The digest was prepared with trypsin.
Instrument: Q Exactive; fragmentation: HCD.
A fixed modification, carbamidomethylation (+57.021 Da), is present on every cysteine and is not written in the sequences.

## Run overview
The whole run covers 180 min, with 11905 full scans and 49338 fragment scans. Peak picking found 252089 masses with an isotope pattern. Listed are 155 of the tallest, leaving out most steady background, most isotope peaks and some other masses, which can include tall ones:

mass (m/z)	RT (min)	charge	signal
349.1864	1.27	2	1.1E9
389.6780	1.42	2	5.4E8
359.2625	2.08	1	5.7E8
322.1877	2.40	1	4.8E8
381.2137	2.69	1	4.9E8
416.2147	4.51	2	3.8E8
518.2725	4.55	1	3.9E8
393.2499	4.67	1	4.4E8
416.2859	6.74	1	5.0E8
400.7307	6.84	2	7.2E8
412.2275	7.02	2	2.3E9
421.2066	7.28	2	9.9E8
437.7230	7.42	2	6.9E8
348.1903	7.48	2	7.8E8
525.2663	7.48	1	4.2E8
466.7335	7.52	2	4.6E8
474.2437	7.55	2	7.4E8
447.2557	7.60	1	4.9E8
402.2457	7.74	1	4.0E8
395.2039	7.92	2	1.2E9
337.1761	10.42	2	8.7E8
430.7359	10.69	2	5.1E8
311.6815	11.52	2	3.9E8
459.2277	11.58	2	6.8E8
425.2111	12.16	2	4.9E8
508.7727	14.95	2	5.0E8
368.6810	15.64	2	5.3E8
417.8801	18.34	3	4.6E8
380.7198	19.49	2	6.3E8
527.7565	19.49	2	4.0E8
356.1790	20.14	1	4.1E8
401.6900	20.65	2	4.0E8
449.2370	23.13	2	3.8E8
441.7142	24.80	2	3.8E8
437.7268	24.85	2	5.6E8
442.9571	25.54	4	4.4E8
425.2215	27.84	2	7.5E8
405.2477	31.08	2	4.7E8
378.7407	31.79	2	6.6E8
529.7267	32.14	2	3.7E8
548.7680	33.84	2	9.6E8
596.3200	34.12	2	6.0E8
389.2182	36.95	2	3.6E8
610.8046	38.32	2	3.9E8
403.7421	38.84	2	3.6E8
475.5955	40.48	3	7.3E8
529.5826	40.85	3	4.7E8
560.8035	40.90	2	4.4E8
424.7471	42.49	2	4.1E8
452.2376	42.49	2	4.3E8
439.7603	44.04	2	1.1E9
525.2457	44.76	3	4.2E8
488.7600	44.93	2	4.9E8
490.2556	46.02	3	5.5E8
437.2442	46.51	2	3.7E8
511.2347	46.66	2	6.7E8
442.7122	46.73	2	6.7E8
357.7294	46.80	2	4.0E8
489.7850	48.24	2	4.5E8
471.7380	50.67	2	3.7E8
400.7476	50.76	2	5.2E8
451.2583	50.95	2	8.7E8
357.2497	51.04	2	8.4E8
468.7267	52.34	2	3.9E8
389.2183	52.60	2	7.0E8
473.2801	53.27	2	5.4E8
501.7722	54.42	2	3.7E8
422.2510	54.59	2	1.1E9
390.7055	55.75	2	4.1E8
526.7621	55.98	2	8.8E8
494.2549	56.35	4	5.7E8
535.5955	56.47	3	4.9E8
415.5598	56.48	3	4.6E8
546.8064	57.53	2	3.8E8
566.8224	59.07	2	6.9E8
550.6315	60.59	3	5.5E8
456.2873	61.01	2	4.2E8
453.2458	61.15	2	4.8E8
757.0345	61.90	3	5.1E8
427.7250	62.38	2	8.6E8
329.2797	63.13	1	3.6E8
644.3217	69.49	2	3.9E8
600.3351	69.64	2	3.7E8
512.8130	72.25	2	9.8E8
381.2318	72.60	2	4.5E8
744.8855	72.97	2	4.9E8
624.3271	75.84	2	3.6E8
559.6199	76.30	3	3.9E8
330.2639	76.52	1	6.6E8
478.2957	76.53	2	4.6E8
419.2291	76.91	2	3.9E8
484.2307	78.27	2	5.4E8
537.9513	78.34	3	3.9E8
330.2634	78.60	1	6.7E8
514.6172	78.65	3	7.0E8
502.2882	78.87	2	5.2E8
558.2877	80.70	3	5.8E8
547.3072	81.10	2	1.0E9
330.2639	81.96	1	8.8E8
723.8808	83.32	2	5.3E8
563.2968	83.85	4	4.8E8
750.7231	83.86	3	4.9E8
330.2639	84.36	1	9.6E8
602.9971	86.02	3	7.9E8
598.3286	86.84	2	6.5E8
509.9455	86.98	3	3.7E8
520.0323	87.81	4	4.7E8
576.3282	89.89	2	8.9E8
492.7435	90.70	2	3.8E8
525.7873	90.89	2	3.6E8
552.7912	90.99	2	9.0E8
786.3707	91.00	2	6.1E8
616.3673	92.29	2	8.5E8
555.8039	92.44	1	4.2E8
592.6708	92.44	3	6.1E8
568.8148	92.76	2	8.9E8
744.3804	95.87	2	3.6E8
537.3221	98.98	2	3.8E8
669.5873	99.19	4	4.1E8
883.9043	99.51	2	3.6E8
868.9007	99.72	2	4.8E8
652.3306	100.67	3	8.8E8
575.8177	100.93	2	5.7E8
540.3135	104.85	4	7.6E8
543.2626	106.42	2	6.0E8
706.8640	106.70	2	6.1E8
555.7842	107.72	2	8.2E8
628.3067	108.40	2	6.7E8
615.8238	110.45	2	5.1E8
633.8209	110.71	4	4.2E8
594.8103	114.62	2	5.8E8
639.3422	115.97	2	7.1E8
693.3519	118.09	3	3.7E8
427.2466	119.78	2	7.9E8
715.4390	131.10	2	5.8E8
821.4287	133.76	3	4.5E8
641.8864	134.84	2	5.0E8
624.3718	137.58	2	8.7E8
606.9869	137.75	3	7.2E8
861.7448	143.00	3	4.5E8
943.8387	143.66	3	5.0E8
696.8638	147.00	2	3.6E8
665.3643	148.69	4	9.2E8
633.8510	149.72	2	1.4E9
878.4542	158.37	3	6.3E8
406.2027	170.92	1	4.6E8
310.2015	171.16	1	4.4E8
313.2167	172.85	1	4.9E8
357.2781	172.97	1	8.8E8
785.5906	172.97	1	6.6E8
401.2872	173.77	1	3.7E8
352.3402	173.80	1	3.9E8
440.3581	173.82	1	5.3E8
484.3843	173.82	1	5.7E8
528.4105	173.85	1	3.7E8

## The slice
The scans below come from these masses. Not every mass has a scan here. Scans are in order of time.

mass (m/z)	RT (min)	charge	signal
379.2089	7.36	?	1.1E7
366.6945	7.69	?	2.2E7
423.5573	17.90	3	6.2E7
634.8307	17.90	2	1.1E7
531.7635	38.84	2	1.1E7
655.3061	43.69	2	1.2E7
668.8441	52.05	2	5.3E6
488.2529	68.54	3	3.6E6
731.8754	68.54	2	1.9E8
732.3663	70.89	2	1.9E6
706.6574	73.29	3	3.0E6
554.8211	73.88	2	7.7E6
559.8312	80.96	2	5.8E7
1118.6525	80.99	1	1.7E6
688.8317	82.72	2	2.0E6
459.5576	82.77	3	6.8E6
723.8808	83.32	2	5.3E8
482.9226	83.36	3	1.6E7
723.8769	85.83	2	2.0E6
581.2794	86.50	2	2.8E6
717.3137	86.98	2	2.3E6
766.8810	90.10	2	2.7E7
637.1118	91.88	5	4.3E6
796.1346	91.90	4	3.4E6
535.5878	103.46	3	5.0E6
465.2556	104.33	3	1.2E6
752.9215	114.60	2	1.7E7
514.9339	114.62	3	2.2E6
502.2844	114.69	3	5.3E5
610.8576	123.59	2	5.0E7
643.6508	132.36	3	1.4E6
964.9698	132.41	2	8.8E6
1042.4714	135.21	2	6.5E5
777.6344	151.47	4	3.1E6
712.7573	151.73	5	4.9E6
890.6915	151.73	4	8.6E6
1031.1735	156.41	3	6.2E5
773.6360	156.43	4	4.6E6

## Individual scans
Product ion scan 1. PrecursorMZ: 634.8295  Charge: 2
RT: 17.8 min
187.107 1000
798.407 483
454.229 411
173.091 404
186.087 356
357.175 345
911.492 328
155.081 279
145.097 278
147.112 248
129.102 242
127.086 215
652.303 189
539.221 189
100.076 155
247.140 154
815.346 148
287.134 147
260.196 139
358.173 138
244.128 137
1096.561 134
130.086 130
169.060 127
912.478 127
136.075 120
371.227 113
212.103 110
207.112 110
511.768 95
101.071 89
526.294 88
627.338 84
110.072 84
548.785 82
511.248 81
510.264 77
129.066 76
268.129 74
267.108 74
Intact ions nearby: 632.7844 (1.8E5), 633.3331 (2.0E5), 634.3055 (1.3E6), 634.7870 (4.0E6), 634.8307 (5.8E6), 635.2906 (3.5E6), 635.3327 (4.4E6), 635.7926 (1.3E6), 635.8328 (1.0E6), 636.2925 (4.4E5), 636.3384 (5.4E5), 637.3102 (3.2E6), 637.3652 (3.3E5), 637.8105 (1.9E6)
Interpretation: ATGQLGNTHEIK, 99%
Assigned peaks: 101.07 is immonium Q, 110.07 is immonium H, 129.10 is y1-18, 130.09 is y1-17, 145.10 is a2, 147.11 is y1, 155.08 is b2-18, 173.09 is b2, 186.09 is internal GQ, 212.10 is b3-18, 260.20 is y2, 267.11 is internal HE, 287.13 is internal TGQ, 358.17 is b4, 371.23 is y3-18, 454.23 is b5-17, 510.26 is b6-18, 511.25 is b6-17, 511.77 is y9-17(2+), 526.29 is y4, 548.79 is y10(2+), 627.34 is y5, 798.41 is y7, 911.49 is y8, 1096.56 is y10

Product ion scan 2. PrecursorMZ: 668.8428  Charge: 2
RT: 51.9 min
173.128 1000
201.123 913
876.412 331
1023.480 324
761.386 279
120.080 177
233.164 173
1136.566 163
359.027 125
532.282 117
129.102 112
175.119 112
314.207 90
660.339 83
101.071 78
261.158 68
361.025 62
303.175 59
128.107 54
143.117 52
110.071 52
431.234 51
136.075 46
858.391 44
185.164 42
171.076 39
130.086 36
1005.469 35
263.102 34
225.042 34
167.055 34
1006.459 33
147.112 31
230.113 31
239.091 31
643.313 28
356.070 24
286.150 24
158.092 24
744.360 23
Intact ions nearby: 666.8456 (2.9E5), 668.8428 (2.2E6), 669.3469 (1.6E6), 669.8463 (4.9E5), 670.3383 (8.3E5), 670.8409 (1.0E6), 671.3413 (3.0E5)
Interpretation: TVIFDTQTQQR, 99%
Assigned peaks: 101.07 is immonium Q, 120.08 is immonium F, 158.09 is y1-17, 173.13 is a2, 175.12 is y1, 201.12 is b2, 230.11 is internal TQ, 233.16 is internal IF-28, 261.16 is internal IF, 263.10 is internal FD, 286.15 is y2-17, 303.18 is y2, 314.21 is b3, 431.23 is y3, 532.28 is y4, 643.31 is y5-17, 660.34 is y5, 744.36 is y6-17, 761.39 is y6, 876.41 is y7, 1005.47 is y8-18, 1006.46 is y8-17, 1023.48 is y8, 1136.57 is y9

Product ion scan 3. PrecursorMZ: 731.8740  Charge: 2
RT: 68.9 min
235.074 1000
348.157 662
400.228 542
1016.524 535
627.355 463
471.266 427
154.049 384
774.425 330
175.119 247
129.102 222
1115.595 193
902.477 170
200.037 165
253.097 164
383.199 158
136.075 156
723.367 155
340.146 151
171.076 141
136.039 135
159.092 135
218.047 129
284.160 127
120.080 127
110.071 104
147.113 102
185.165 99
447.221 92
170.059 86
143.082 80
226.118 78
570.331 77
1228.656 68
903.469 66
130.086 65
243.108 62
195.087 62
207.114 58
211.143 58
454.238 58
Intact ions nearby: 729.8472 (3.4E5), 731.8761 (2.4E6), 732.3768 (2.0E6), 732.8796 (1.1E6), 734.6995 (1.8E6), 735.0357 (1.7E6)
Interpretation: SM(+15.99)LVNQFGVAPQR, 99%
Assigned peaks: 120.08 is immonium F, 171.08 is b2-64, 175.12 is y1, 226.12 is internal PQ, 235.07 is b2, 243.11 is internal NQ, 284.16 is b3-64, 348.16 is b3, 383.20 is y3-17, 400.23 is y3, 447.22 is b4, 454.24 is y4-17, 471.27 is y4, 570.33 is y5, 627.36 is y6, 723.37 is prec-17(2+), 774.43 is y7, 902.48 is y8, 1016.52 is y9, 1115.60 is y10, 1228.66 is y11

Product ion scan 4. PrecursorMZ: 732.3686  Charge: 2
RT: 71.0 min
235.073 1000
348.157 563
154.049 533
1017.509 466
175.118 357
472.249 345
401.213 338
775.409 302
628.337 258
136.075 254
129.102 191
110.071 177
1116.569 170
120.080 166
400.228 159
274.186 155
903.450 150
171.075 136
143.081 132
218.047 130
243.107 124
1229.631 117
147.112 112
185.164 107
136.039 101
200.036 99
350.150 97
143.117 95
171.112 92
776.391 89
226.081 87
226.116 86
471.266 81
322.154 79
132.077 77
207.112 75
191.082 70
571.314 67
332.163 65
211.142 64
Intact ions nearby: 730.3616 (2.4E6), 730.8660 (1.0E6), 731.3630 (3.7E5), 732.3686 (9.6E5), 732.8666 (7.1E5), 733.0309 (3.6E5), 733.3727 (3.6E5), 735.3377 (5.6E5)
Relative to scan 3, the neutral mass is about 0.99 Da heavier. Recurring here: scan 3's b2, b3 and y1. Moved by the same mass: scan 3's y3 to 401.21, y4 to 472.25, y5 to 571.31, y6 to 628.34, y7 to 775.41.
Interpretation: SM(+15.99)LVNQFGVAPQ(+0.98)R, 95%
Assigned peaks: 120.08 is immonium F, 143.12 is internal VA-28, 171.08 is b2-64, 171.11 is internal VA, 175.12 is y1, 235.07 is b2, 243.11 is internal NQ, 348.16 is b3, 401.21 is y3, 472.25 is y4, 571.31 is y5, 628.34 is y6, 775.41 is y7, 903.45 is y8, 1017.51 is y9, 1116.57 is y10

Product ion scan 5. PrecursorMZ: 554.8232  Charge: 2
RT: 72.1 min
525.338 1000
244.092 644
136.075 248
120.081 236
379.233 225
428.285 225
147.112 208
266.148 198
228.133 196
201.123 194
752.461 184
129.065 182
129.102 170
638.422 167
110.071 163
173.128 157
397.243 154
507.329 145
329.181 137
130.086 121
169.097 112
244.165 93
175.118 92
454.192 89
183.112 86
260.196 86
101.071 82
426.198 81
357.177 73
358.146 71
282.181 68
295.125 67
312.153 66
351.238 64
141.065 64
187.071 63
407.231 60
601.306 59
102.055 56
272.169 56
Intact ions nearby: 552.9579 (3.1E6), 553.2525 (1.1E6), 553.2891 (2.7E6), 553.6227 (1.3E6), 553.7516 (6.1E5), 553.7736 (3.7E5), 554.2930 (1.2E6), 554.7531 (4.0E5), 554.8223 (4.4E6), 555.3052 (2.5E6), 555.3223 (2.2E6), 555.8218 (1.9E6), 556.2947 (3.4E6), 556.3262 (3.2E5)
Interpretation: AGDLNLPPAIK, 99%
Assigned peaks: 101.07 is a2, 129.07 is b2, 129.10 is y1-18, 130.09 is y1-17, 147.11 is y1, 169.10 is internal PA, 228.13 is internal LN, 244.09 is b3, 260.20 is y2, 266.15 is internal PPA, 282.18 is internal PAI, 329.18 is a4, 357.18 is b4, 379.23 is internal LPPA, 428.29 is y4, 454.19 is b5-17, 525.34 is y5, 638.42 is y6, 752.46 is y7

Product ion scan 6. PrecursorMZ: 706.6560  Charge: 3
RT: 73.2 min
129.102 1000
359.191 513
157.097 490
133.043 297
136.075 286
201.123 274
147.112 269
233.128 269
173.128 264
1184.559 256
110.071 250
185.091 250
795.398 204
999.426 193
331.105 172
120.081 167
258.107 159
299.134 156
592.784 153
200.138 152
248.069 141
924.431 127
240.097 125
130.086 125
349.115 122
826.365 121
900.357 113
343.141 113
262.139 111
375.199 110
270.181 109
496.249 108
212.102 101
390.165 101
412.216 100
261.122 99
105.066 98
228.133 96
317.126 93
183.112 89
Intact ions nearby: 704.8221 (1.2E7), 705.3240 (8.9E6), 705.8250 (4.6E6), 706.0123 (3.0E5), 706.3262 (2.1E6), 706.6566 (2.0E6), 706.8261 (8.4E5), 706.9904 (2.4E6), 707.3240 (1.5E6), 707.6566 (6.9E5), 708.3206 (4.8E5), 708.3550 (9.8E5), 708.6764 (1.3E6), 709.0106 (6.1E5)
Interpretation: GVISCTVGCPYEGEIHPDK, 99%
Assigned peaks: 110.07 is immonium H, 129.10 is a2, 130.09 is y1-17, 133.04 is immonium C(cam), 136.08 is immonium Y, 147.11 is y1, 157.10 is b2, 173.13 is internal IS-28, 183.11 is internal IS-18, 201.12 is internal IS, 233.13 is internal PY-28, 248.07 is internal SC, 261.12 is internal PY, 262.14 is y2, 270.18 is b3, 317.13 is internal VGC, 331.11 is internal SCT-18, 349.12 is internal SCT, 359.19 is y3, 390.17 is internal PYE, 496.25 is y4, 592.78 is y10(2+), 795.40 is y7, 924.43 is y8, 1184.56 is y10

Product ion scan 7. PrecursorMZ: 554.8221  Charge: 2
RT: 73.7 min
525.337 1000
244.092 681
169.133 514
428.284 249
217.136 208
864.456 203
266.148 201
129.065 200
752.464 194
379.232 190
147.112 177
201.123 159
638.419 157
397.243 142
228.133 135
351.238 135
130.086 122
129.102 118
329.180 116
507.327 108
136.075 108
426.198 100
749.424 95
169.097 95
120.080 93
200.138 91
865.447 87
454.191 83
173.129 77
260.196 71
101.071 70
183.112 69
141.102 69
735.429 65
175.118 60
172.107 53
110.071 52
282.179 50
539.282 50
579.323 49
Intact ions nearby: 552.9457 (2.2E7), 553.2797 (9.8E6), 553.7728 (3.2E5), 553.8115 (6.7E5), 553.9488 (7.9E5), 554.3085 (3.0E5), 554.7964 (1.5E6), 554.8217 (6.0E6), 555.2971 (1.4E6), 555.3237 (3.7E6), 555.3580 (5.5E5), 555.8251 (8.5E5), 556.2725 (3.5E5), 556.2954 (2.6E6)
The same precursor as scan 5, but 2 min later. The peaks in common include that scan's b2, b3, y1, y2, y4, y5, y6 and y7.
Interpretation: AGDLNLPPAIK, 99%
Assigned peaks: 101.07 is a2, 129.07 is b2, 129.10 is y1-18, 130.09 is y1-17, 141.10 is internal PA-28, 147.11 is y1, 169.10 is internal PA, 200.14 is internal LN-28, 228.13 is internal LN, 244.09 is b3, 260.20 is y2, 266.15 is internal PPA, 282.18 is internal PAI, 379.23 is internal LPPA, 428.28 is y4, 454.19 is b5-17, 525.34 is y5, 638.42 is y6, 735.43 is y7-17, 752.46 is y7

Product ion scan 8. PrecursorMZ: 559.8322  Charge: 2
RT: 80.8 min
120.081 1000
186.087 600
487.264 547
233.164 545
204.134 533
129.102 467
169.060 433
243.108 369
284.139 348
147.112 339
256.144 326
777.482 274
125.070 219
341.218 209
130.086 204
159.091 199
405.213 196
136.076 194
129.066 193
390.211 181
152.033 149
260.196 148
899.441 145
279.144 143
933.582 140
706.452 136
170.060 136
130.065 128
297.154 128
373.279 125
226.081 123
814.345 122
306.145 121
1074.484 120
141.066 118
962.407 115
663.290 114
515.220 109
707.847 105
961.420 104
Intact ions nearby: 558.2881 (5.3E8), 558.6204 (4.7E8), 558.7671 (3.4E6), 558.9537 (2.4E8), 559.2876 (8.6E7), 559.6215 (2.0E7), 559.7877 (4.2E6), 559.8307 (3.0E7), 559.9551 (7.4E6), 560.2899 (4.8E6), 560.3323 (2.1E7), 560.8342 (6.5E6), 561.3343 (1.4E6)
Interpretation: GQGVAAYVILK, 99%
Assigned peaks: 129.10 is y1-18, 130.09 is y1-17, 136.08 is immonium Y, 147.11 is y1, 169.06 is b2-17, 186.09 is b2, 226.08 is b3-17, 243.11 is b3, 260.20 is y2, 306.15 is internal AAY, 373.28 is y3, 405.21 is internal VAAY, 706.45 is y6, 777.48 is y7, 933.58 is y9

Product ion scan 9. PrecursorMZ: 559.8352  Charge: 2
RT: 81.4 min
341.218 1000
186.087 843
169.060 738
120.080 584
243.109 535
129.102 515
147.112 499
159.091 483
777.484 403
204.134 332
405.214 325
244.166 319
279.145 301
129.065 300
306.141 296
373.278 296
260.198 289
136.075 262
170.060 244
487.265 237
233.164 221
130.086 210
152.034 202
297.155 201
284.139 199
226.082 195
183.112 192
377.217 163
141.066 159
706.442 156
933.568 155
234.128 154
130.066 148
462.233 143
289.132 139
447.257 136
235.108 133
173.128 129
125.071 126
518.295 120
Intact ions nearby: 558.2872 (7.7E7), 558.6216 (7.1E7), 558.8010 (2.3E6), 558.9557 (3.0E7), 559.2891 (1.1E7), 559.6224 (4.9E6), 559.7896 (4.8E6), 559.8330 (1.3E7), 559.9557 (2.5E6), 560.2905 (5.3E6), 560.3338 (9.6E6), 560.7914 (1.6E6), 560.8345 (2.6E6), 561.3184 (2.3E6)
The same precursor as scan 8. Shared peaks include scan 8's b2, b3, y1, y2, y3, y6, y7 and y9.
Interpretation: GQGVAAYVILK, 99%
Assigned peaks: 129.10 is y1-18, 130.09 is y1-17, 136.08 is immonium Y, 147.11 is y1, 169.06 is b2-17, 186.09 is b2, 226.08 is b3-17, 243.11 is b3, 260.20 is y2, 306.14 is internal AAY, 373.28 is y3, 405.21 is internal VAAY, 447.26 is internal AYVI, 706.44 is y6, 777.48 is y7, 933.57 is y9

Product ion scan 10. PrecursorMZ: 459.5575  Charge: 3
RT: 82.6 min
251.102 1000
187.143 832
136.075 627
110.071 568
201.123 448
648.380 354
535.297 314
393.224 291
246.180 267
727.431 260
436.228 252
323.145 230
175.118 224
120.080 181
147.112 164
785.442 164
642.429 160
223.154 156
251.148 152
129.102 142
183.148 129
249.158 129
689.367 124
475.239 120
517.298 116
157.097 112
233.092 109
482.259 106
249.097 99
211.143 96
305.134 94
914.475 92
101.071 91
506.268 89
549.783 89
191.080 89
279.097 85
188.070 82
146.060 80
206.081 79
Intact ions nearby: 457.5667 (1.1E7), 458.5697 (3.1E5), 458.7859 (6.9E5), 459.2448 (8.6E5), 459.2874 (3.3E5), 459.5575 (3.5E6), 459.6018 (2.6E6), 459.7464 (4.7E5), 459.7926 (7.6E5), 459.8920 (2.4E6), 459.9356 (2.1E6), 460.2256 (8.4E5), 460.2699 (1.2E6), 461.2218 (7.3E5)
Interpretation: DYSPEHLVFNR, 99%
Assigned peaks: 110.07 is immonium H, 120.08 is immonium F, 136.08 is immonium Y, 175.12 is y1, 223.15 is internal HL-28, 251.10 is a2, 251.15 is internal HL, 279.10 is b2, 393.22 is y6(2+), 436.23 is y3, 506.27 is y8(2+), 535.30 is y4, 549.78 is y9(2+), 648.38 is y5, 785.44 is y6, 914.48 is y7

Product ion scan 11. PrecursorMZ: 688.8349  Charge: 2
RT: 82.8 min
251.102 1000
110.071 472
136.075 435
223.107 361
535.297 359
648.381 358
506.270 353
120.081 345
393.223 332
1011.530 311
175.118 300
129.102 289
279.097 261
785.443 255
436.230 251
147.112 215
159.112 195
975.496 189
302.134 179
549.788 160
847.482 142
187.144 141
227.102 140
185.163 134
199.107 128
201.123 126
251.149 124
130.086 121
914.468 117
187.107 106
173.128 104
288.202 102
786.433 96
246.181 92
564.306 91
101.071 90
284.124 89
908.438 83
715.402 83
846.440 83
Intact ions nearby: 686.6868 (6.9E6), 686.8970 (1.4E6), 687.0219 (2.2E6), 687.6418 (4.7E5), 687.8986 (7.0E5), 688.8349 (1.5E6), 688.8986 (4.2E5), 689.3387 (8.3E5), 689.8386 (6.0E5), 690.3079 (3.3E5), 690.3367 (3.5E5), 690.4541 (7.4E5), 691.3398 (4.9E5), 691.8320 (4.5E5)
Same neutral mass as scan 10, at another charge and at about the same time. The peaks in common include scan 10's y1, y3, y4, y5, y6, y6(2+), y8(2+) and y9(2+).
Interpretation: DYSPEHLVFNR, 99%
Assigned peaks: 110.07 is immonium H, 120.08 is immonium F, 136.08 is immonium Y, 175.12 is y1, 199.11 is internal PE-28, 227.10 is internal PE, 251.10 is a2, 251.15 is internal HL, 279.10 is b2, 393.22 is y6(2+), 436.23 is y3, 506.27 is y8(2+), 535.30 is y4, 549.79 is y9(2+), 648.38 is y5, 785.44 is y6, 1011.53 is y8

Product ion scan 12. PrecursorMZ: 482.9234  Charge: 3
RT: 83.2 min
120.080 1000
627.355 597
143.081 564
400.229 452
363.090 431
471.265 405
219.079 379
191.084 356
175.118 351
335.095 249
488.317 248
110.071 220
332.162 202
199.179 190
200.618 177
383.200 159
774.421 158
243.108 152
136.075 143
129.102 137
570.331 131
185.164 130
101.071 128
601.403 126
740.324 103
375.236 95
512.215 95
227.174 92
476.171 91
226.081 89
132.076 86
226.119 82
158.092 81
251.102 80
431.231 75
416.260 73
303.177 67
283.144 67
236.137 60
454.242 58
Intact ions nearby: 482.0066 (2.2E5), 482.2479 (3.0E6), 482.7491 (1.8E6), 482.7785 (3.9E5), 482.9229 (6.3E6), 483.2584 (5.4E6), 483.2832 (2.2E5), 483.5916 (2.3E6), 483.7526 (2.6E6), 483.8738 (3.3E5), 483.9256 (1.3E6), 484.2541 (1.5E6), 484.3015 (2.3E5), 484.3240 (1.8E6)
Compared with scan 3, the neutral mass is about 15.99 Da lighter. Shared peaks include scan 3's y1, y3, y4, y5, y6 and y7. Moved by the same mass: scan 3's b4 to 431.23.
Interpretation: SMLVNQFGVAPQR, 99%
Assigned peaks: 101.07 is immonium Q, 120.08 is immonium F, 158.09 is y1-17, 175.12 is y1, 191.08 is a2, 200.62 is y3(2+), 219.08 is b2, 226.12 is internal PQ, 236.14 is y4(2+), 243.11 is internal NQ, 303.18 is y2, 332.16 is b3, 383.20 is y3-17, 400.23 is y3, 431.23 is b4, 454.24 is y4-17, 471.27 is y4, 570.33 is y5, 627.36 is y6, 774.42 is y7

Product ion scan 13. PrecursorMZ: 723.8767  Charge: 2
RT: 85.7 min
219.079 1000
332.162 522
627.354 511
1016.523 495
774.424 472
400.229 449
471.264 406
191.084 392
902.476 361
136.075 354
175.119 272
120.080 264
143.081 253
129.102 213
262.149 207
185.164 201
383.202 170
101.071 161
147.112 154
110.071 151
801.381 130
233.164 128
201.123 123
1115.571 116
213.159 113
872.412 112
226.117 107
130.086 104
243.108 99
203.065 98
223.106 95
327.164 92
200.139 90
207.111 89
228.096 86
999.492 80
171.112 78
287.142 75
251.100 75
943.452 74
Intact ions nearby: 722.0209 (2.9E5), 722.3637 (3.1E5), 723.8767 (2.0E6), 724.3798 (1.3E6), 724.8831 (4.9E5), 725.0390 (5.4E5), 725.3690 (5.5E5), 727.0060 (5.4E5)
The same neutral mass as scan 12, at another charge, but 3 min later. Shared peaks include that scan's b2, b3, y1, y3, y4, y6 and y7.
Interpretation: SMLVNQFGVAPQR, 99%
Assigned peaks: 101.07 is immonium Q, 120.08 is immonium F, 171.11 is internal VA, 175.12 is y1, 185.16 is internal LV-28, 191.08 is a2, 213.16 is internal LV, 219.08 is b2, 226.12 is internal PQ, 243.11 is internal NQ, 332.16 is b3, 383.20 is y3-17, 400.23 is y3, 471.26 is y4, 627.35 is y6, 774.42 is y7, 902.48 is y8, 999.49 is y9-17, 1016.52 is y9

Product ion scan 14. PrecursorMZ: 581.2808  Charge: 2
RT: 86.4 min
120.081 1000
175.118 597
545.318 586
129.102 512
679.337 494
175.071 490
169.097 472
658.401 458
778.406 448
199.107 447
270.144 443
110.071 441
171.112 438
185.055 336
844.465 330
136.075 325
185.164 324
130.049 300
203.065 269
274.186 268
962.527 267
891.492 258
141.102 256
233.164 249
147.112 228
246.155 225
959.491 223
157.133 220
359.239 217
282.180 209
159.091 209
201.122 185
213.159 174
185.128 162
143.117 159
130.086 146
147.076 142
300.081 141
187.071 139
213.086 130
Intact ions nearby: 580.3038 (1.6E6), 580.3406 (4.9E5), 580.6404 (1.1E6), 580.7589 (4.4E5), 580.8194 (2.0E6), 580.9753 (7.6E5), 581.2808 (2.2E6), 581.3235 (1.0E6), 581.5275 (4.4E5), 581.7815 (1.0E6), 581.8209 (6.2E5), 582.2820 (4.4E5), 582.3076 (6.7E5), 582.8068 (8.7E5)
Interpretation: DSDGEIWLAR, 99%
Assigned peaks: 159.09 is immonium W, 175.07 is a2, 175.12 is y1, 185.06 is b2-18, 203.07 is b2, 246.16 is y2, 300.08 is b3-18, 359.24 is y3, 545.32 is y4, 658.40 is y5, 844.47 is y7, 959.49 is y8

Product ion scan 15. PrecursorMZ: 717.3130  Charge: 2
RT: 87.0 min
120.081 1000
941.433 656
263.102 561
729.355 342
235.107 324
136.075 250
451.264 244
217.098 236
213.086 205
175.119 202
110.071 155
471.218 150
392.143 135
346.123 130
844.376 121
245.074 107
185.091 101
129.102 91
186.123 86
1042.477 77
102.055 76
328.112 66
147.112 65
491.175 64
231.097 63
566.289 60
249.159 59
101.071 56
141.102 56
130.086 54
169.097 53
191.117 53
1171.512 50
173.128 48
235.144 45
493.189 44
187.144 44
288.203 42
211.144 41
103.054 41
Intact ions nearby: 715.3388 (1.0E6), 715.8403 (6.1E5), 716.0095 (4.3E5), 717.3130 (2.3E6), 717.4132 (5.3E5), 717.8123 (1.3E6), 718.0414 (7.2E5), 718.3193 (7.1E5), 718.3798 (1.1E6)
Interpretation: FDETPDYDYLR, 99%
Assigned peaks: 102.06 is immonium E, 120.08 is immonium F, 136.08 is immonium Y, 175.12 is y1, 185.09 is internal PD-28, 213.09 is internal PD, 231.10 is internal ET, 235.11 is a2, 245.07 is internal DE, 263.10 is b2, 288.20 is y2, 328.11 is internal DET-18, 346.12 is internal DET, 392.14 is b3, 451.26 is y3, 471.22 is y7(2+), 491.18 is internal PDYD, 493.19 is b4, 566.29 is y4, 729.36 is y5, 844.38 is y6, 941.43 is y7, 1042.48 is y8, 1171.51 is y9

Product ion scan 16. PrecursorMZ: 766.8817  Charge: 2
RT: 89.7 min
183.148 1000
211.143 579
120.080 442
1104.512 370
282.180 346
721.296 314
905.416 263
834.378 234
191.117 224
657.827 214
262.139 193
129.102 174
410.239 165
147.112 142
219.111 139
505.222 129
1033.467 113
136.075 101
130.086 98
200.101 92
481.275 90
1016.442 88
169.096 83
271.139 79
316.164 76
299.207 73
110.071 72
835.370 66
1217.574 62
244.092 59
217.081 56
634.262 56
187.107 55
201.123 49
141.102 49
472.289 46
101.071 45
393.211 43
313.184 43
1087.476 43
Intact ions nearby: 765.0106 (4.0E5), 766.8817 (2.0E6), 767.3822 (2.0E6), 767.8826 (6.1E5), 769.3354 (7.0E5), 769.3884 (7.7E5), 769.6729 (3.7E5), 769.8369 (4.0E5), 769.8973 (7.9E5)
Interpretation: FAPLAQALSENEDK, 99%
Assigned peaks: 101.07 is immonium Q, 120.08 is immonium F, 129.10 is y1-18, 130.09 is y1-17, 141.10 is internal AP-28, 147.11 is y1, 169.10 is internal AP, 183.15 is internal PL-28, 191.12 is a2, 200.10 is internal AQ, 201.12 is internal LS, 211.14 is internal PL, 217.08 is internal SE, 219.11 is b2, 244.09 is internal EN, 262.14 is y2, 271.14 is internal AQA, 282.18 is internal APL, 313.18 is internal LAQ, 316.16 is b3, 410.24 is internal PLAQ, 481.28 is internal PLAQA, 505.22 is y4, 634.26 is y5, 657.83 is y12(2+), 721.30 is y6, 834.38 is y7, 905.42 is y8, 1016.44 is y9-17, 1033.47 is y9, 1087.48 is y10-17, 1104.51 is y10

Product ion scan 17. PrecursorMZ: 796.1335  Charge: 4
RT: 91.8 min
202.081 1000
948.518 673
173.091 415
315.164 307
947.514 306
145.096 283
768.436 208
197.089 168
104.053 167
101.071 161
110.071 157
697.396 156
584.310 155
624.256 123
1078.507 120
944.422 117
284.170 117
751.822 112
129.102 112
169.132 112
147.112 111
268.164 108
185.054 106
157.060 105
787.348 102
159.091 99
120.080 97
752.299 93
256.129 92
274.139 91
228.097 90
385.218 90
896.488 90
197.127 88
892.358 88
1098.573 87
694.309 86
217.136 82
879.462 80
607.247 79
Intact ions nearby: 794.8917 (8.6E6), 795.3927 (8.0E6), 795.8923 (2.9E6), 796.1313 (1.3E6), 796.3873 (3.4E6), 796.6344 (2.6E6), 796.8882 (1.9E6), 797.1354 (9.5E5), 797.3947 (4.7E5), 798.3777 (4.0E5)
Interpretation: SNLADAQTETTHRFEADPVAMQALAQTHK, 90%
Assigned peaks: 101.07 is immonium Q, 104.05 is immonium M, 110.07 is immonium H, 120.08 is immonium F, 129.10 is y1-18, 147.11 is y1, 169.13 is internal PV-28, 185.05 is b2-17, 197.13 is internal PV, 202.08 is b2, 268.16 is internal PVA, 284.17 is y2, 315.16 is b3, 385.22 is y3, 584.31 is y5, 697.40 is y6, 768.44 is y7, 879.46 is y8-17, 896.49 is y8, 944.42 is b17(2+), 1098.57 is y10

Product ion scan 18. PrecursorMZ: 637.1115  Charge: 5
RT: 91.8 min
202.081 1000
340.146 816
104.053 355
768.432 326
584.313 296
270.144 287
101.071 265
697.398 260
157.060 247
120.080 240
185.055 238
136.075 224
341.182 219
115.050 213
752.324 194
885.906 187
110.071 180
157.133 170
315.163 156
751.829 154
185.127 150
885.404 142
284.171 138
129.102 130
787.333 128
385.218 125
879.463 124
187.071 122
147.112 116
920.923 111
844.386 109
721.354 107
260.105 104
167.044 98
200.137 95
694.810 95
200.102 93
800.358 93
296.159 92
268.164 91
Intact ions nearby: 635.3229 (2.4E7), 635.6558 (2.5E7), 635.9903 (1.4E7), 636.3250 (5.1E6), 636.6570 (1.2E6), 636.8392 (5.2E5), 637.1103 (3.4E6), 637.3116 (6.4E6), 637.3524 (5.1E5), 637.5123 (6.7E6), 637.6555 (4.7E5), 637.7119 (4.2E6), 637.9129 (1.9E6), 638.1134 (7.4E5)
Same neutral mass as scan 17, in a different charge state and at about the same time. Shared peaks include that scan's b2, b3, y1, y2, y3, y5, y6 and y7.
Interpretation: SNLADAQTETTHRFEADPVAMQALAQTHK, 90%
Assigned peaks: 101.07 is immonium Q, 104.05 is immonium M, 110.07 is immonium H, 120.08 is immonium F, 129.10 is y1-18, 147.11 is y1, 157.13 is internal LA-28, 185.06 is b2-17, 185.13 is internal LA, 187.07 is internal AD, 200.10 is internal AQ, 202.08 is b2, 260.11 is internal MQ, 268.16 is internal PVA, 284.17 is y2, 315.16 is b3, 385.22 is y3, 584.31 is y5, 697.40 is y6, 768.43 is y7, 879.46 is y8-17

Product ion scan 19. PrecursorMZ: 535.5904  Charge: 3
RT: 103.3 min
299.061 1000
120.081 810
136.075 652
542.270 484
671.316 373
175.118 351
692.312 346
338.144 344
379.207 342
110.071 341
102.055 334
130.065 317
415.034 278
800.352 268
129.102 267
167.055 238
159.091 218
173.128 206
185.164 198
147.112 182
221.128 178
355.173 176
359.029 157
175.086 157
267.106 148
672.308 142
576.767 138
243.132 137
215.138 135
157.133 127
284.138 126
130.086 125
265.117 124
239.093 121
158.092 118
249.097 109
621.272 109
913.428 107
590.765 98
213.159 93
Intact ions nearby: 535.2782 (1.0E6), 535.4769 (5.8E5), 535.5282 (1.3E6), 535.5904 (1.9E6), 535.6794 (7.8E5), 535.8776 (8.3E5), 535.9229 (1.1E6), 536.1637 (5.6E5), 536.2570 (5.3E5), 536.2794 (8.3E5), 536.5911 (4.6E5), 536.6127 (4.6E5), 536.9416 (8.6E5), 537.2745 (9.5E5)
Interpretation: EHAPWALEEYGFR, 99%
Assigned peaks: 102.06 is a1, 110.07 is immonium H, 120.08 is immonium F, 136.08 is immonium Y, 158.09 is y1-17, 159.09 is immonium W, 175.12 is y1, 215.14 is internal LE-28, 243.13 is internal LE, 249.10 is b2-18, 267.11 is b2, 284.14 is internal PW, 338.14 is b3, 355.17 is internal APW, 379.21 is y3, 542.27 is y4, 621.27 is b5, 671.32 is y5, 692.31 is b6, 800.35 is y6

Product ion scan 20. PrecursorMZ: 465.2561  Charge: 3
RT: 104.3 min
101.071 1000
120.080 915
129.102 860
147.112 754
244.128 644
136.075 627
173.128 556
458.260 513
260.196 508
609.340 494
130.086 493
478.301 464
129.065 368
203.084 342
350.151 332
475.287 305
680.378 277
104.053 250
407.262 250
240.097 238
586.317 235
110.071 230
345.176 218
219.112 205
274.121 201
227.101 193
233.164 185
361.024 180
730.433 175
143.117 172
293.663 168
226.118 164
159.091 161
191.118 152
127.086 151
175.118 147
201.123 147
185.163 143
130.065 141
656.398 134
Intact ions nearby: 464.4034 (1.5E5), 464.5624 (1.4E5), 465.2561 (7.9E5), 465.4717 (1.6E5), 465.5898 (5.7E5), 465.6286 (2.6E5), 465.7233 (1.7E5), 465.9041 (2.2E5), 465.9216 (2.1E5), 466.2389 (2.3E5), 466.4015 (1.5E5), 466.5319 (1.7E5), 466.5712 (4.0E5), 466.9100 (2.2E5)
Interpretation: KDTLQQAMAFLK, 99%
Assigned peaks: 101.07 is immonium Q, 104.05 is immonium M, 120.08 is immonium F, 129.10 is y1-18, 130.09 is y1-17, 147.11 is y1, 191.12 is internal AF-28, 203.08 is internal AM, 219.11 is internal AF, 226.12 is b2-18, 227.10 is b2-17, 244.13 is b2, 260.20 is y2, 274.12 is internal AMA, 293.66 is b5(2+), 345.18 is b3, 350.15 is internal MAF, 407.26 is y3, 458.26 is b4, 478.30 is y4, 586.32 is b5, 609.34 is y5, 680.38 is y6

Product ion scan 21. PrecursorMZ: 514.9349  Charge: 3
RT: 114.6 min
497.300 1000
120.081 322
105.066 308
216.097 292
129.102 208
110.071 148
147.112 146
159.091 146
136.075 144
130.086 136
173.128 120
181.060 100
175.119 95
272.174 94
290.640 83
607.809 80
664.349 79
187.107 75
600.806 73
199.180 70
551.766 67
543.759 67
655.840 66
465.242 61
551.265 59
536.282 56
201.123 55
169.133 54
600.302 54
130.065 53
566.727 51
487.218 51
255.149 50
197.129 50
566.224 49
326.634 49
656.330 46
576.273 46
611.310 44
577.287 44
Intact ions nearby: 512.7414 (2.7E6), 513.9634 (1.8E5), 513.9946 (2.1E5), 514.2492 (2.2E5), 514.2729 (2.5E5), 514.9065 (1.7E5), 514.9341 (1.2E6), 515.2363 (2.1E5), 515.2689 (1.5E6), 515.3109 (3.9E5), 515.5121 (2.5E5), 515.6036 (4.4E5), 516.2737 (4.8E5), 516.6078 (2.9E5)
Interpretation: SQILGDTLGVQVFK + a potassium ion in place of a proton (+37.956 Da) (site open), 40%
Assigned peaks: 120.08 is immonium F, 129.10 is y1-18, 130.09 is y1-17, 147.11 is y1, 197.13 is y3(2+), 216.10 is b2, 551.27 is y10(2+), 551.77 is y10(2+) M+1, 607.81 is y11(2+), 655.84 is y12-17(2+), 664.35 is y12(2+)

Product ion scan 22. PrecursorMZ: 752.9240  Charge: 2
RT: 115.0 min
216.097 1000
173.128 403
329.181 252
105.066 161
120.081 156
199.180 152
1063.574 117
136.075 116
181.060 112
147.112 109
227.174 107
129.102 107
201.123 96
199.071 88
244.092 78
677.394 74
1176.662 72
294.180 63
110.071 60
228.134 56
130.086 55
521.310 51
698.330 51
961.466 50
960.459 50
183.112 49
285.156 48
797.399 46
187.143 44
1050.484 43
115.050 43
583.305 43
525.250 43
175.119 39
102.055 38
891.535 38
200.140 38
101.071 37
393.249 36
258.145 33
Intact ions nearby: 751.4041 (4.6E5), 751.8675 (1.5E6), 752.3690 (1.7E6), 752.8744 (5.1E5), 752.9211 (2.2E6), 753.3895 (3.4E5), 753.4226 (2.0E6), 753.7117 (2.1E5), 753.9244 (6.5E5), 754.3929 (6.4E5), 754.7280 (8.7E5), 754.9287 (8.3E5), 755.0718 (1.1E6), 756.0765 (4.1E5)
Interpretation: SQILGDTLGVQVFK, 99%
Assigned peaks: 101.07 is immonium Q, 120.08 is immonium F, 129.10 is y1-18, 130.09 is y1-17, 147.11 is y1, 199.07 is b2-17, 199.18 is internal IL-28, 200.14 is internal VQ-28, 216.10 is b2, 227.17 is internal IL, 228.13 is internal VQ, 285.16 is internal GVQ, 294.18 is y2, 329.18 is b3, 393.25 is y3, 521.31 is y4, 677.39 is y6, 698.33 is b7-17, 891.54 is y8, 1063.57 is y10, 1176.66 is y11

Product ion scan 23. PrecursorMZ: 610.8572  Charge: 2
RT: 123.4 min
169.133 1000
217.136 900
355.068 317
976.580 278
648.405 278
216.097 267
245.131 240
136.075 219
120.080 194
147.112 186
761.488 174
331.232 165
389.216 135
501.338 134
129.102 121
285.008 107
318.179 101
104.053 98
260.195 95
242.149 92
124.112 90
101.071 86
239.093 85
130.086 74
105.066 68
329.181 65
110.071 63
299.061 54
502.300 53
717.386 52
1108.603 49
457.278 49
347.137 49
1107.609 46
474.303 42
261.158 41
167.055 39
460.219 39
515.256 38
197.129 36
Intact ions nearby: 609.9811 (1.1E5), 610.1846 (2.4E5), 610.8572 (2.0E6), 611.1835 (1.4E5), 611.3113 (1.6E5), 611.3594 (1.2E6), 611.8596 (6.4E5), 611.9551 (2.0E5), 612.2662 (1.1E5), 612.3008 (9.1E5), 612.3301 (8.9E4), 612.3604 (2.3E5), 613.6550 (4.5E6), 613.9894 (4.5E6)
Interpretation: IMSQIFGLALK, 99%
Assigned peaks: 101.07 is immonium Q, 104.05 is immonium M, 120.08 is immonium F, 129.10 is y1-18, 130.09 is y1-17, 147.11 is y1, 216.10 is internal SQ, 217.14 is a2, 242.15 is internal QI, 245.13 is b2, 260.20 is y2, 261.16 is internal IF, 318.18 is internal IFG, 329.18 is internal SQI, 331.23 is y3, 347.14 is internal MSQ, 389.22 is internal QIF, 460.22 is b4, 501.34 is y5, 648.41 is y6, 761.49 is y7, 976.58 is y9, 1107.61 is y10, 1108.60 is y10 M+1

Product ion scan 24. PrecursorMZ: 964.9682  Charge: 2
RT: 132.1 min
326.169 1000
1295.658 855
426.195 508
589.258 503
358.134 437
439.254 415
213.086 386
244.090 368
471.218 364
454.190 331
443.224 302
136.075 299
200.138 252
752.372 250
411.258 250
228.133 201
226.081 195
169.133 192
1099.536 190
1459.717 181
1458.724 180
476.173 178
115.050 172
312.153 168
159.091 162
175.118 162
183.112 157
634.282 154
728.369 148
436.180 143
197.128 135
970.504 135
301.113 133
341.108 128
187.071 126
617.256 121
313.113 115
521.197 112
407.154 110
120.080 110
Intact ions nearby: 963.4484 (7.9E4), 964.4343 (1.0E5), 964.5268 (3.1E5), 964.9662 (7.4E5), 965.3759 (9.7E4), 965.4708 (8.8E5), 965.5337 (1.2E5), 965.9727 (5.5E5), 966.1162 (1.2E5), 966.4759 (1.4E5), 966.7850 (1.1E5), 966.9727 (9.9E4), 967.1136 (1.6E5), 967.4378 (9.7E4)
Interpretation: GGENIYPVEIENYLYR, 99%
Assigned peaks: 115.05 is b2, 136.08 is immonium Y, 169.13 is internal PV-28, 175.12 is y1, 187.07 is internal GE, 197.13 is internal PV, 200.14 is internal NI-28, 226.08 is b3-18, 228.13 is internal NI, 244.09 is b3, 301.11 is internal GEN, 326.17 is internal PVE, 341.11 is b4-17, 358.13 is b4, 407.15 is internal ENY, 439.25 is internal PVEI, 443.22 is a5, 454.19 is b5-17, 471.22 is b5, 617.26 is b6-17, 634.28 is b6, 728.37 is y5, 970.50 is y7, 1099.54 is y8, 1295.66 is y10, 1458.72 is y11, 1459.72 is y11 M+1

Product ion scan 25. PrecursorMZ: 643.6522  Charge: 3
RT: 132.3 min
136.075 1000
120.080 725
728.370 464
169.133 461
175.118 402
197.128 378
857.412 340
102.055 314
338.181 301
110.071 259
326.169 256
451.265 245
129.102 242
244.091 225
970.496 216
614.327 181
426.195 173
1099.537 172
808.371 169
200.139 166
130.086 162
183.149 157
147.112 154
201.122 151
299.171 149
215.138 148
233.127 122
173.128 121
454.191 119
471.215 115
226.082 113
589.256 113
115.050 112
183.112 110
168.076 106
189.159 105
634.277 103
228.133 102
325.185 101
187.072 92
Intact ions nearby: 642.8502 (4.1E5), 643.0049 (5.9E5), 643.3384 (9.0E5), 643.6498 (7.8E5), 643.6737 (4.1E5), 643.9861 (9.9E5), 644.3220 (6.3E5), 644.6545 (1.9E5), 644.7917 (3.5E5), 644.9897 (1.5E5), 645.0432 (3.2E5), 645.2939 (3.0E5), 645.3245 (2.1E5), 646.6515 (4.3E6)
Same neutral mass as scan 24, in a different charge state and at about the same time. Recurring here: that scan's b2, b3, b5, b6, y1, y5, y7 and y8.
Interpretation: GGENIYPVEIENYLYR, 99%
Assigned peaks: 102.06 is immonium E, 115.05 is b2, 136.08 is immonium Y, 169.13 is internal PV-28, 175.12 is y1, 187.07 is internal GE, 197.13 is internal PV, 200.14 is internal NI-28, 226.08 is b3-18, 228.13 is internal NI, 244.09 is b3, 326.17 is internal PVE, 338.18 is y2, 451.27 is y3, 454.19 is b5-17, 471.22 is b5, 614.33 is y4, 634.28 is b6, 728.37 is y5, 857.41 is y6, 970.50 is y7, 1099.54 is y8

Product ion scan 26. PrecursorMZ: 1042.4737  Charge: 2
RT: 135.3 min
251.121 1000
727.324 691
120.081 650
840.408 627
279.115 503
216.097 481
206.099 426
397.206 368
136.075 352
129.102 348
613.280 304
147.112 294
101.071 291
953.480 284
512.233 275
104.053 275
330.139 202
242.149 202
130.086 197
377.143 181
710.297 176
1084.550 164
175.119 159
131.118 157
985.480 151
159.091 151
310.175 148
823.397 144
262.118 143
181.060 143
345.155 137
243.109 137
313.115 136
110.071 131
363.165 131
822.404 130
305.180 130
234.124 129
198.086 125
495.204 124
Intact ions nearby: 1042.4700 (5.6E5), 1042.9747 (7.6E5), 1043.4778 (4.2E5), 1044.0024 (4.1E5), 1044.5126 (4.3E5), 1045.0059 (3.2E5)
Interpretation: MFSQNFDNFILNTDSYK, 99%
Assigned peaks: 101.07 is immonium Q, 104.05 is immonium M, 120.08 is immonium F, 129.10 is y1-18, 130.09 is y1-17, 136.08 is immonium Y, 147.11 is y1, 198.09 is internal SQ-18, 216.10 is internal SQ, 234.12 is internal NF-28, 243.11 is internal QN, 251.12 is a2, 262.12 is internal NF, 279.12 is b2, 310.18 is y2, 330.14 is internal SQN, 345.16 is internal FSQ-18, 363.17 is internal FSQ, 377.14 is internal NFD, 397.21 is y3, 495.20 is y4-17, 512.23 is y4, 613.28 is y5, 710.30 is y6-17, 727.32 is y6, 822.40 is y7-18, 840.41 is y7

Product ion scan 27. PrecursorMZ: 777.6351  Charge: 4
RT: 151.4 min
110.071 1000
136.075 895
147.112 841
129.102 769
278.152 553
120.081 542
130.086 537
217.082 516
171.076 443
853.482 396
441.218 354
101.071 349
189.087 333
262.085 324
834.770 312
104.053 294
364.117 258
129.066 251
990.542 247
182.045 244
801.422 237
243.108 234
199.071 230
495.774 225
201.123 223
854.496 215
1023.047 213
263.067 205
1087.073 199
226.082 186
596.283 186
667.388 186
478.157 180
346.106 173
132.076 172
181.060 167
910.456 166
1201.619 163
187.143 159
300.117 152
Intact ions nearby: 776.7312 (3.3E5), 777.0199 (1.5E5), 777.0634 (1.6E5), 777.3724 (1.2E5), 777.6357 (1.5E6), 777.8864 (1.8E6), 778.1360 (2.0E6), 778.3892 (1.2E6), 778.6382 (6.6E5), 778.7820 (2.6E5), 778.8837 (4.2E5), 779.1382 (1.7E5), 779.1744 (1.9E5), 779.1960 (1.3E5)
Interpretation: TDM(+15.99)NQTDIEQTIRDQIAQHSVLLYMK, 90%
Assigned peaks: 101.07 is immonium Q, 104.05 is immonium M, 110.07 is immonium H, 129.10 is y1-18, 130.09 is y1-17, 136.08 is immonium Y, 147.11 is y1, 189.09 is a2, 199.07 is b2-18, 217.08 is b2, 243.11 is internal NQ, 262.09 is internal M(+15.99)N, 263.07 is internal DM(+15.99), 278.15 is y2, 300.12 is b3-64, 346.11 is b3-18, 364.12 is b3, 441.22 is y3, 478.16 is b4, 495.77 is y8(2+), 667.39 is y5, 834.77 is y21(3+), 853.48 is y7, 990.54 is y8, 1087.07 is y18(2+)

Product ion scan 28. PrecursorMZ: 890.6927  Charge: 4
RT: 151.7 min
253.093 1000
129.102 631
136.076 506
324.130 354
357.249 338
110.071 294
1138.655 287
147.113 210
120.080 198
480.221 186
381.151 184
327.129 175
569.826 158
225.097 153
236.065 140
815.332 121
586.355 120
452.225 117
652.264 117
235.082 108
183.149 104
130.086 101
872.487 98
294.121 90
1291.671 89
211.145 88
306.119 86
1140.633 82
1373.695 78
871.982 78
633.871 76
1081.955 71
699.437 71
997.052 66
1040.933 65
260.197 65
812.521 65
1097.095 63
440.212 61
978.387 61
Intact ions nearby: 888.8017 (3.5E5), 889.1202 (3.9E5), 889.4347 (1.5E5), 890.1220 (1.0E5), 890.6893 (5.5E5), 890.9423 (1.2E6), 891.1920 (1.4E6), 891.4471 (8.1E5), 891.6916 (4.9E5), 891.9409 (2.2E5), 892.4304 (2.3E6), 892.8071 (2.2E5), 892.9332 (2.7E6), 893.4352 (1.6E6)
Interpretation: DHAGVGDYYGAFDAQHIFDTLKPNDLITQPLK, 99%
Assigned peaks: 110.07 is immonium H, 120.08 is immonium F, 129.10 is y1-18, 130.09 is y1-17, 136.08 is immonium Y, 147.11 is y1, 183.15 is internal PL-28, 211.15 is internal PL, 225.10 is a2, 235.08 is b2-18, 253.09 is b2, 260.20 is y2, 306.12 is b3-18, 324.13 is b3, 327.13 is internal PND, 357.25 is y3, 381.15 is b4, 440.21 is internal PNDL, 452.23 is a5, 480.22 is b5, 569.83 is y10(2+), 586.36 is y5, 633.87 is y11(2+), 652.26 is b7, 699.44 is y6, 812.52 is y7, 815.33 is b8, 871.98 is y15(2+), 872.49 is y15(2+) M+1, 978.39 is b9, 997.05 is y17(2+), 1081.96 is b20-18(2+), 1138.66 is y10, 1291.67 is y23(2+)

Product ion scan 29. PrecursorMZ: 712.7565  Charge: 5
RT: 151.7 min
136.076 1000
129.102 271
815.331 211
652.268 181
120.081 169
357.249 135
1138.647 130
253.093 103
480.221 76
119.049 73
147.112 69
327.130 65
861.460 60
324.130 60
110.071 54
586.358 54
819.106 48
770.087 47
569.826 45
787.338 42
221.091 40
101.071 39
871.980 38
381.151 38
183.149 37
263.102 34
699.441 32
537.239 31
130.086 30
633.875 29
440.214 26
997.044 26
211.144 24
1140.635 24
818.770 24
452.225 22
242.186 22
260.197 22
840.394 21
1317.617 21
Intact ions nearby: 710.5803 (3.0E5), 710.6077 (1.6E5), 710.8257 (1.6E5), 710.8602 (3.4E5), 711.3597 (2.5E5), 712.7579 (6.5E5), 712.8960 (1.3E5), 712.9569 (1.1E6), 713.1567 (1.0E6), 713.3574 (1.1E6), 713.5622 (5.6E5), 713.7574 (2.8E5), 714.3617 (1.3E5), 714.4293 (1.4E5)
The same neutral mass as scan 28, in a different charge state and at about the same time. Recurring here: scan 28's y3, y5, y6, y10, y10(2+), y11(2+), y15(2+) and y17(2+).
Interpretation: DHAGVGDYYGAFDAQHIFDTLKPNDLITQPLK, 99%
Assigned peaks: 101.07 is immonium Q, 110.07 is immonium H, 120.08 is immonium F, 129.10 is y1-18, 130.09 is y1-17, 136.08 is immonium Y, 147.11 is y1, 183.15 is internal PL-28, 211.14 is internal PL, 221.09 is internal YG, 242.19 is y2-18, 253.09 is b2, 260.20 is y2, 263.10 is internal FD, 324.13 is b3, 327.13 is internal PND, 357.25 is y3, 381.15 is b4, 440.21 is internal PNDL, 452.23 is a5, 480.22 is b5, 537.24 is b6, 569.83 is y10(2+), 586.36 is y5, 633.88 is y11(2+), 652.27 is b7, 699.44 is y6, 787.34 is a8, 815.33 is b8, 818.77 is y21(3+), 819.11 is y21(3+) M+1, 840.39 is b23(3+), 861.46 is y23(3+), 871.98 is y15(2+), 997.04 is y17(2+), 1138.65 is y10

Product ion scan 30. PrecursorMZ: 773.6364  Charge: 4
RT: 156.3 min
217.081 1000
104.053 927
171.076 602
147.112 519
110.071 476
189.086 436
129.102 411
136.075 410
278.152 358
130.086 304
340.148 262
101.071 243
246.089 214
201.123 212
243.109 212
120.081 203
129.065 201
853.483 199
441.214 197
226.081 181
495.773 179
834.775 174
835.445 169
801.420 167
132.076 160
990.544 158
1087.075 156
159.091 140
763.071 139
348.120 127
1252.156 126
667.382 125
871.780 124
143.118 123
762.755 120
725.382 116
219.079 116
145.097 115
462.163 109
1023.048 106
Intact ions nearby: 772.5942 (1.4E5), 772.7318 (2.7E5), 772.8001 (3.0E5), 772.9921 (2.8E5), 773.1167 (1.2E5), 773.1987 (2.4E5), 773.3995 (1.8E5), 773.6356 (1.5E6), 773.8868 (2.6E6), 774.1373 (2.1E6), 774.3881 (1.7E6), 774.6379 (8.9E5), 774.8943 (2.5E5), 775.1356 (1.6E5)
Against scan 27, the neutral mass is about 15.99 Da lighter. Recurring here: that scan's y2, y3, y5, y7, y8, y8(2+), y18(2+) and y21(3+). Moved by the same mass: that scan's b3 to 348.12, b4 to 462.16.
Interpretation: TDMNQTDIEQTIRDQIAQHSVLLYMK, 90%
Assigned peaks: 101.07 is immonium Q, 104.05 is immonium M, 110.07 is immonium H, 129.10 is y1-18, 130.09 is y1-17, 136.08 is immonium Y, 147.11 is y1, 189.09 is a2, 217.08 is b2, 243.11 is internal NQ, 246.09 is internal MN, 278.15 is y2, 348.12 is b3, 441.21 is y3, 462.16 is b4, 495.77 is y8(2+), 667.38 is y5, 762.76 is y19(3+), 834.78 is y21(3+), 853.48 is y7, 990.54 is y8, 1087.08 is y18(2+)

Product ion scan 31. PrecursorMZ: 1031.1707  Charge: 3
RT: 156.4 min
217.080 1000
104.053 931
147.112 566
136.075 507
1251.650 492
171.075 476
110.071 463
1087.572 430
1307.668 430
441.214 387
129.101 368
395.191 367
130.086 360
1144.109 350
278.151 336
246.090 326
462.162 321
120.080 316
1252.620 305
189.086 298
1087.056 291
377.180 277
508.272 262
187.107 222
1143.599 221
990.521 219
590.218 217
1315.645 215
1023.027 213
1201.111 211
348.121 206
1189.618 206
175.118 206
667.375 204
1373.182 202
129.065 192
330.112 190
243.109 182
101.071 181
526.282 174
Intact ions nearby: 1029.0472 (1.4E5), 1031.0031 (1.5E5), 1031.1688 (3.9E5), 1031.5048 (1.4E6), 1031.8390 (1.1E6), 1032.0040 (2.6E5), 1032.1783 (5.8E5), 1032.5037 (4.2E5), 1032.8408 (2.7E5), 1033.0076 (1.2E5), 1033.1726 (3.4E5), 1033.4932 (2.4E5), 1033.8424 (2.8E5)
Same neutral mass as scan 30, in a different charge state and at about the same time. Shared peaks include that scan's b2, b3, b4, y1, y2, y3, y5 and y18(2+).
Interpretation: TDMNQTDIEQTIRDQIAQHSVLLYMK, 90%
Assigned peaks: 101.07 is immonium Q, 104.05 is immonium M, 110.07 is immonium H, 129.10 is y1-18, 130.09 is y1-17, 136.08 is immonium Y, 147.11 is y1, 187.11 is internal SV, 189.09 is a2, 217.08 is b2, 243.11 is internal NQ, 246.09 is internal MN, 278.15 is y2, 330.11 is b3-18, 348.12 is b3, 441.21 is y3, 462.16 is b4, 590.22 is b5, 667.38 is y5, 990.52 is y8, 1087.06 is y18(2+), 1143.60 is y19(2+), 1144.11 is y19(2+) M+1, 1189.62 is y10, 1201.11 is y20(2+), 1251.65 is y21(2+)

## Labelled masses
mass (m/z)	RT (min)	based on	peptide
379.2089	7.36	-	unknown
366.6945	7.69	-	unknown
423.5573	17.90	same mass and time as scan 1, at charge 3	ATGQLGNTHEIK
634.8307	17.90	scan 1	ATGQLGNTHEIK
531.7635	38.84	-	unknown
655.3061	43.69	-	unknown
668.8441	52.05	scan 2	TVIFDTQTQQR
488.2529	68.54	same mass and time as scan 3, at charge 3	SM(+15.99)LVNQFGVAPQR
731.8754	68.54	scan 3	SM(+15.99)LVNQFGVAPQR
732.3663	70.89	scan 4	SM(+15.99)LVNQFGVAPQ(+0.98)R
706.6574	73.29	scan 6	GVISCTVGCPYEGEIHPDK
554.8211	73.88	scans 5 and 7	AGDLNLPPAIK
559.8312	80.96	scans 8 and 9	GQGVAAYVILK
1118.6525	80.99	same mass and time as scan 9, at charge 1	GQGVAAYVILK
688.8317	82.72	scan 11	DYSPEHLVFNR
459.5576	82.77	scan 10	DYSPEHLVFNR
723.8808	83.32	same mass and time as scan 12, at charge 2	SMLVNQFGVAPQR
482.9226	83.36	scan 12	SMLVNQFGVAPQR
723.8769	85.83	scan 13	SMLVNQFGVAPQR
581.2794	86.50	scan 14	DSDGEIWLAR
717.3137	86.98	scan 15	FDETPDYDYLR
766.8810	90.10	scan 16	FAPLAQALSENEDK
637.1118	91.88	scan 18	SNLADAQTETTHRFEADPVAMQALAQTHK
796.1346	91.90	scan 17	SNLADAQTETTHRFEADPVAMQALAQTHK
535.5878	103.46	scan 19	EHAPWALEEYGFR
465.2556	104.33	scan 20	KDTLQQAMAFLK
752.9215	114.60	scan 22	SQILGDTLGVQVFK
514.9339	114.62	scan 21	SQILGDTLGVQVFK plus a potassium ion in place of a proton (+37.956 Da), site not determined (only a guess)
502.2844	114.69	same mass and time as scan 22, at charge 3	SQILGDTLGVQVFK
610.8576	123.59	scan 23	IMSQIFGLALK
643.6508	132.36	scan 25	GGENIYPVEIENYLYR
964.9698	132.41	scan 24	GGENIYPVEIENYLYR
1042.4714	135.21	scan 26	MFSQNFDNFILNTDSYK
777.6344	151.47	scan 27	TDM(+15.99)NQTDIEQTIRDQIAQHSVLLYMK
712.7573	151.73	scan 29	DHAGVGDYYGAFDAQHIFDTLKPNDLITQPLK
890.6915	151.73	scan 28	DHAGVGDYYGAFDAQHIFDTLKPNDLITQPLK
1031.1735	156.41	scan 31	TDMNQTDIEQTIRDQIAQHSVLLYMK
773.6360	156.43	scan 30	TDMNQTDIEQTIRDQIAQHSVLLYMK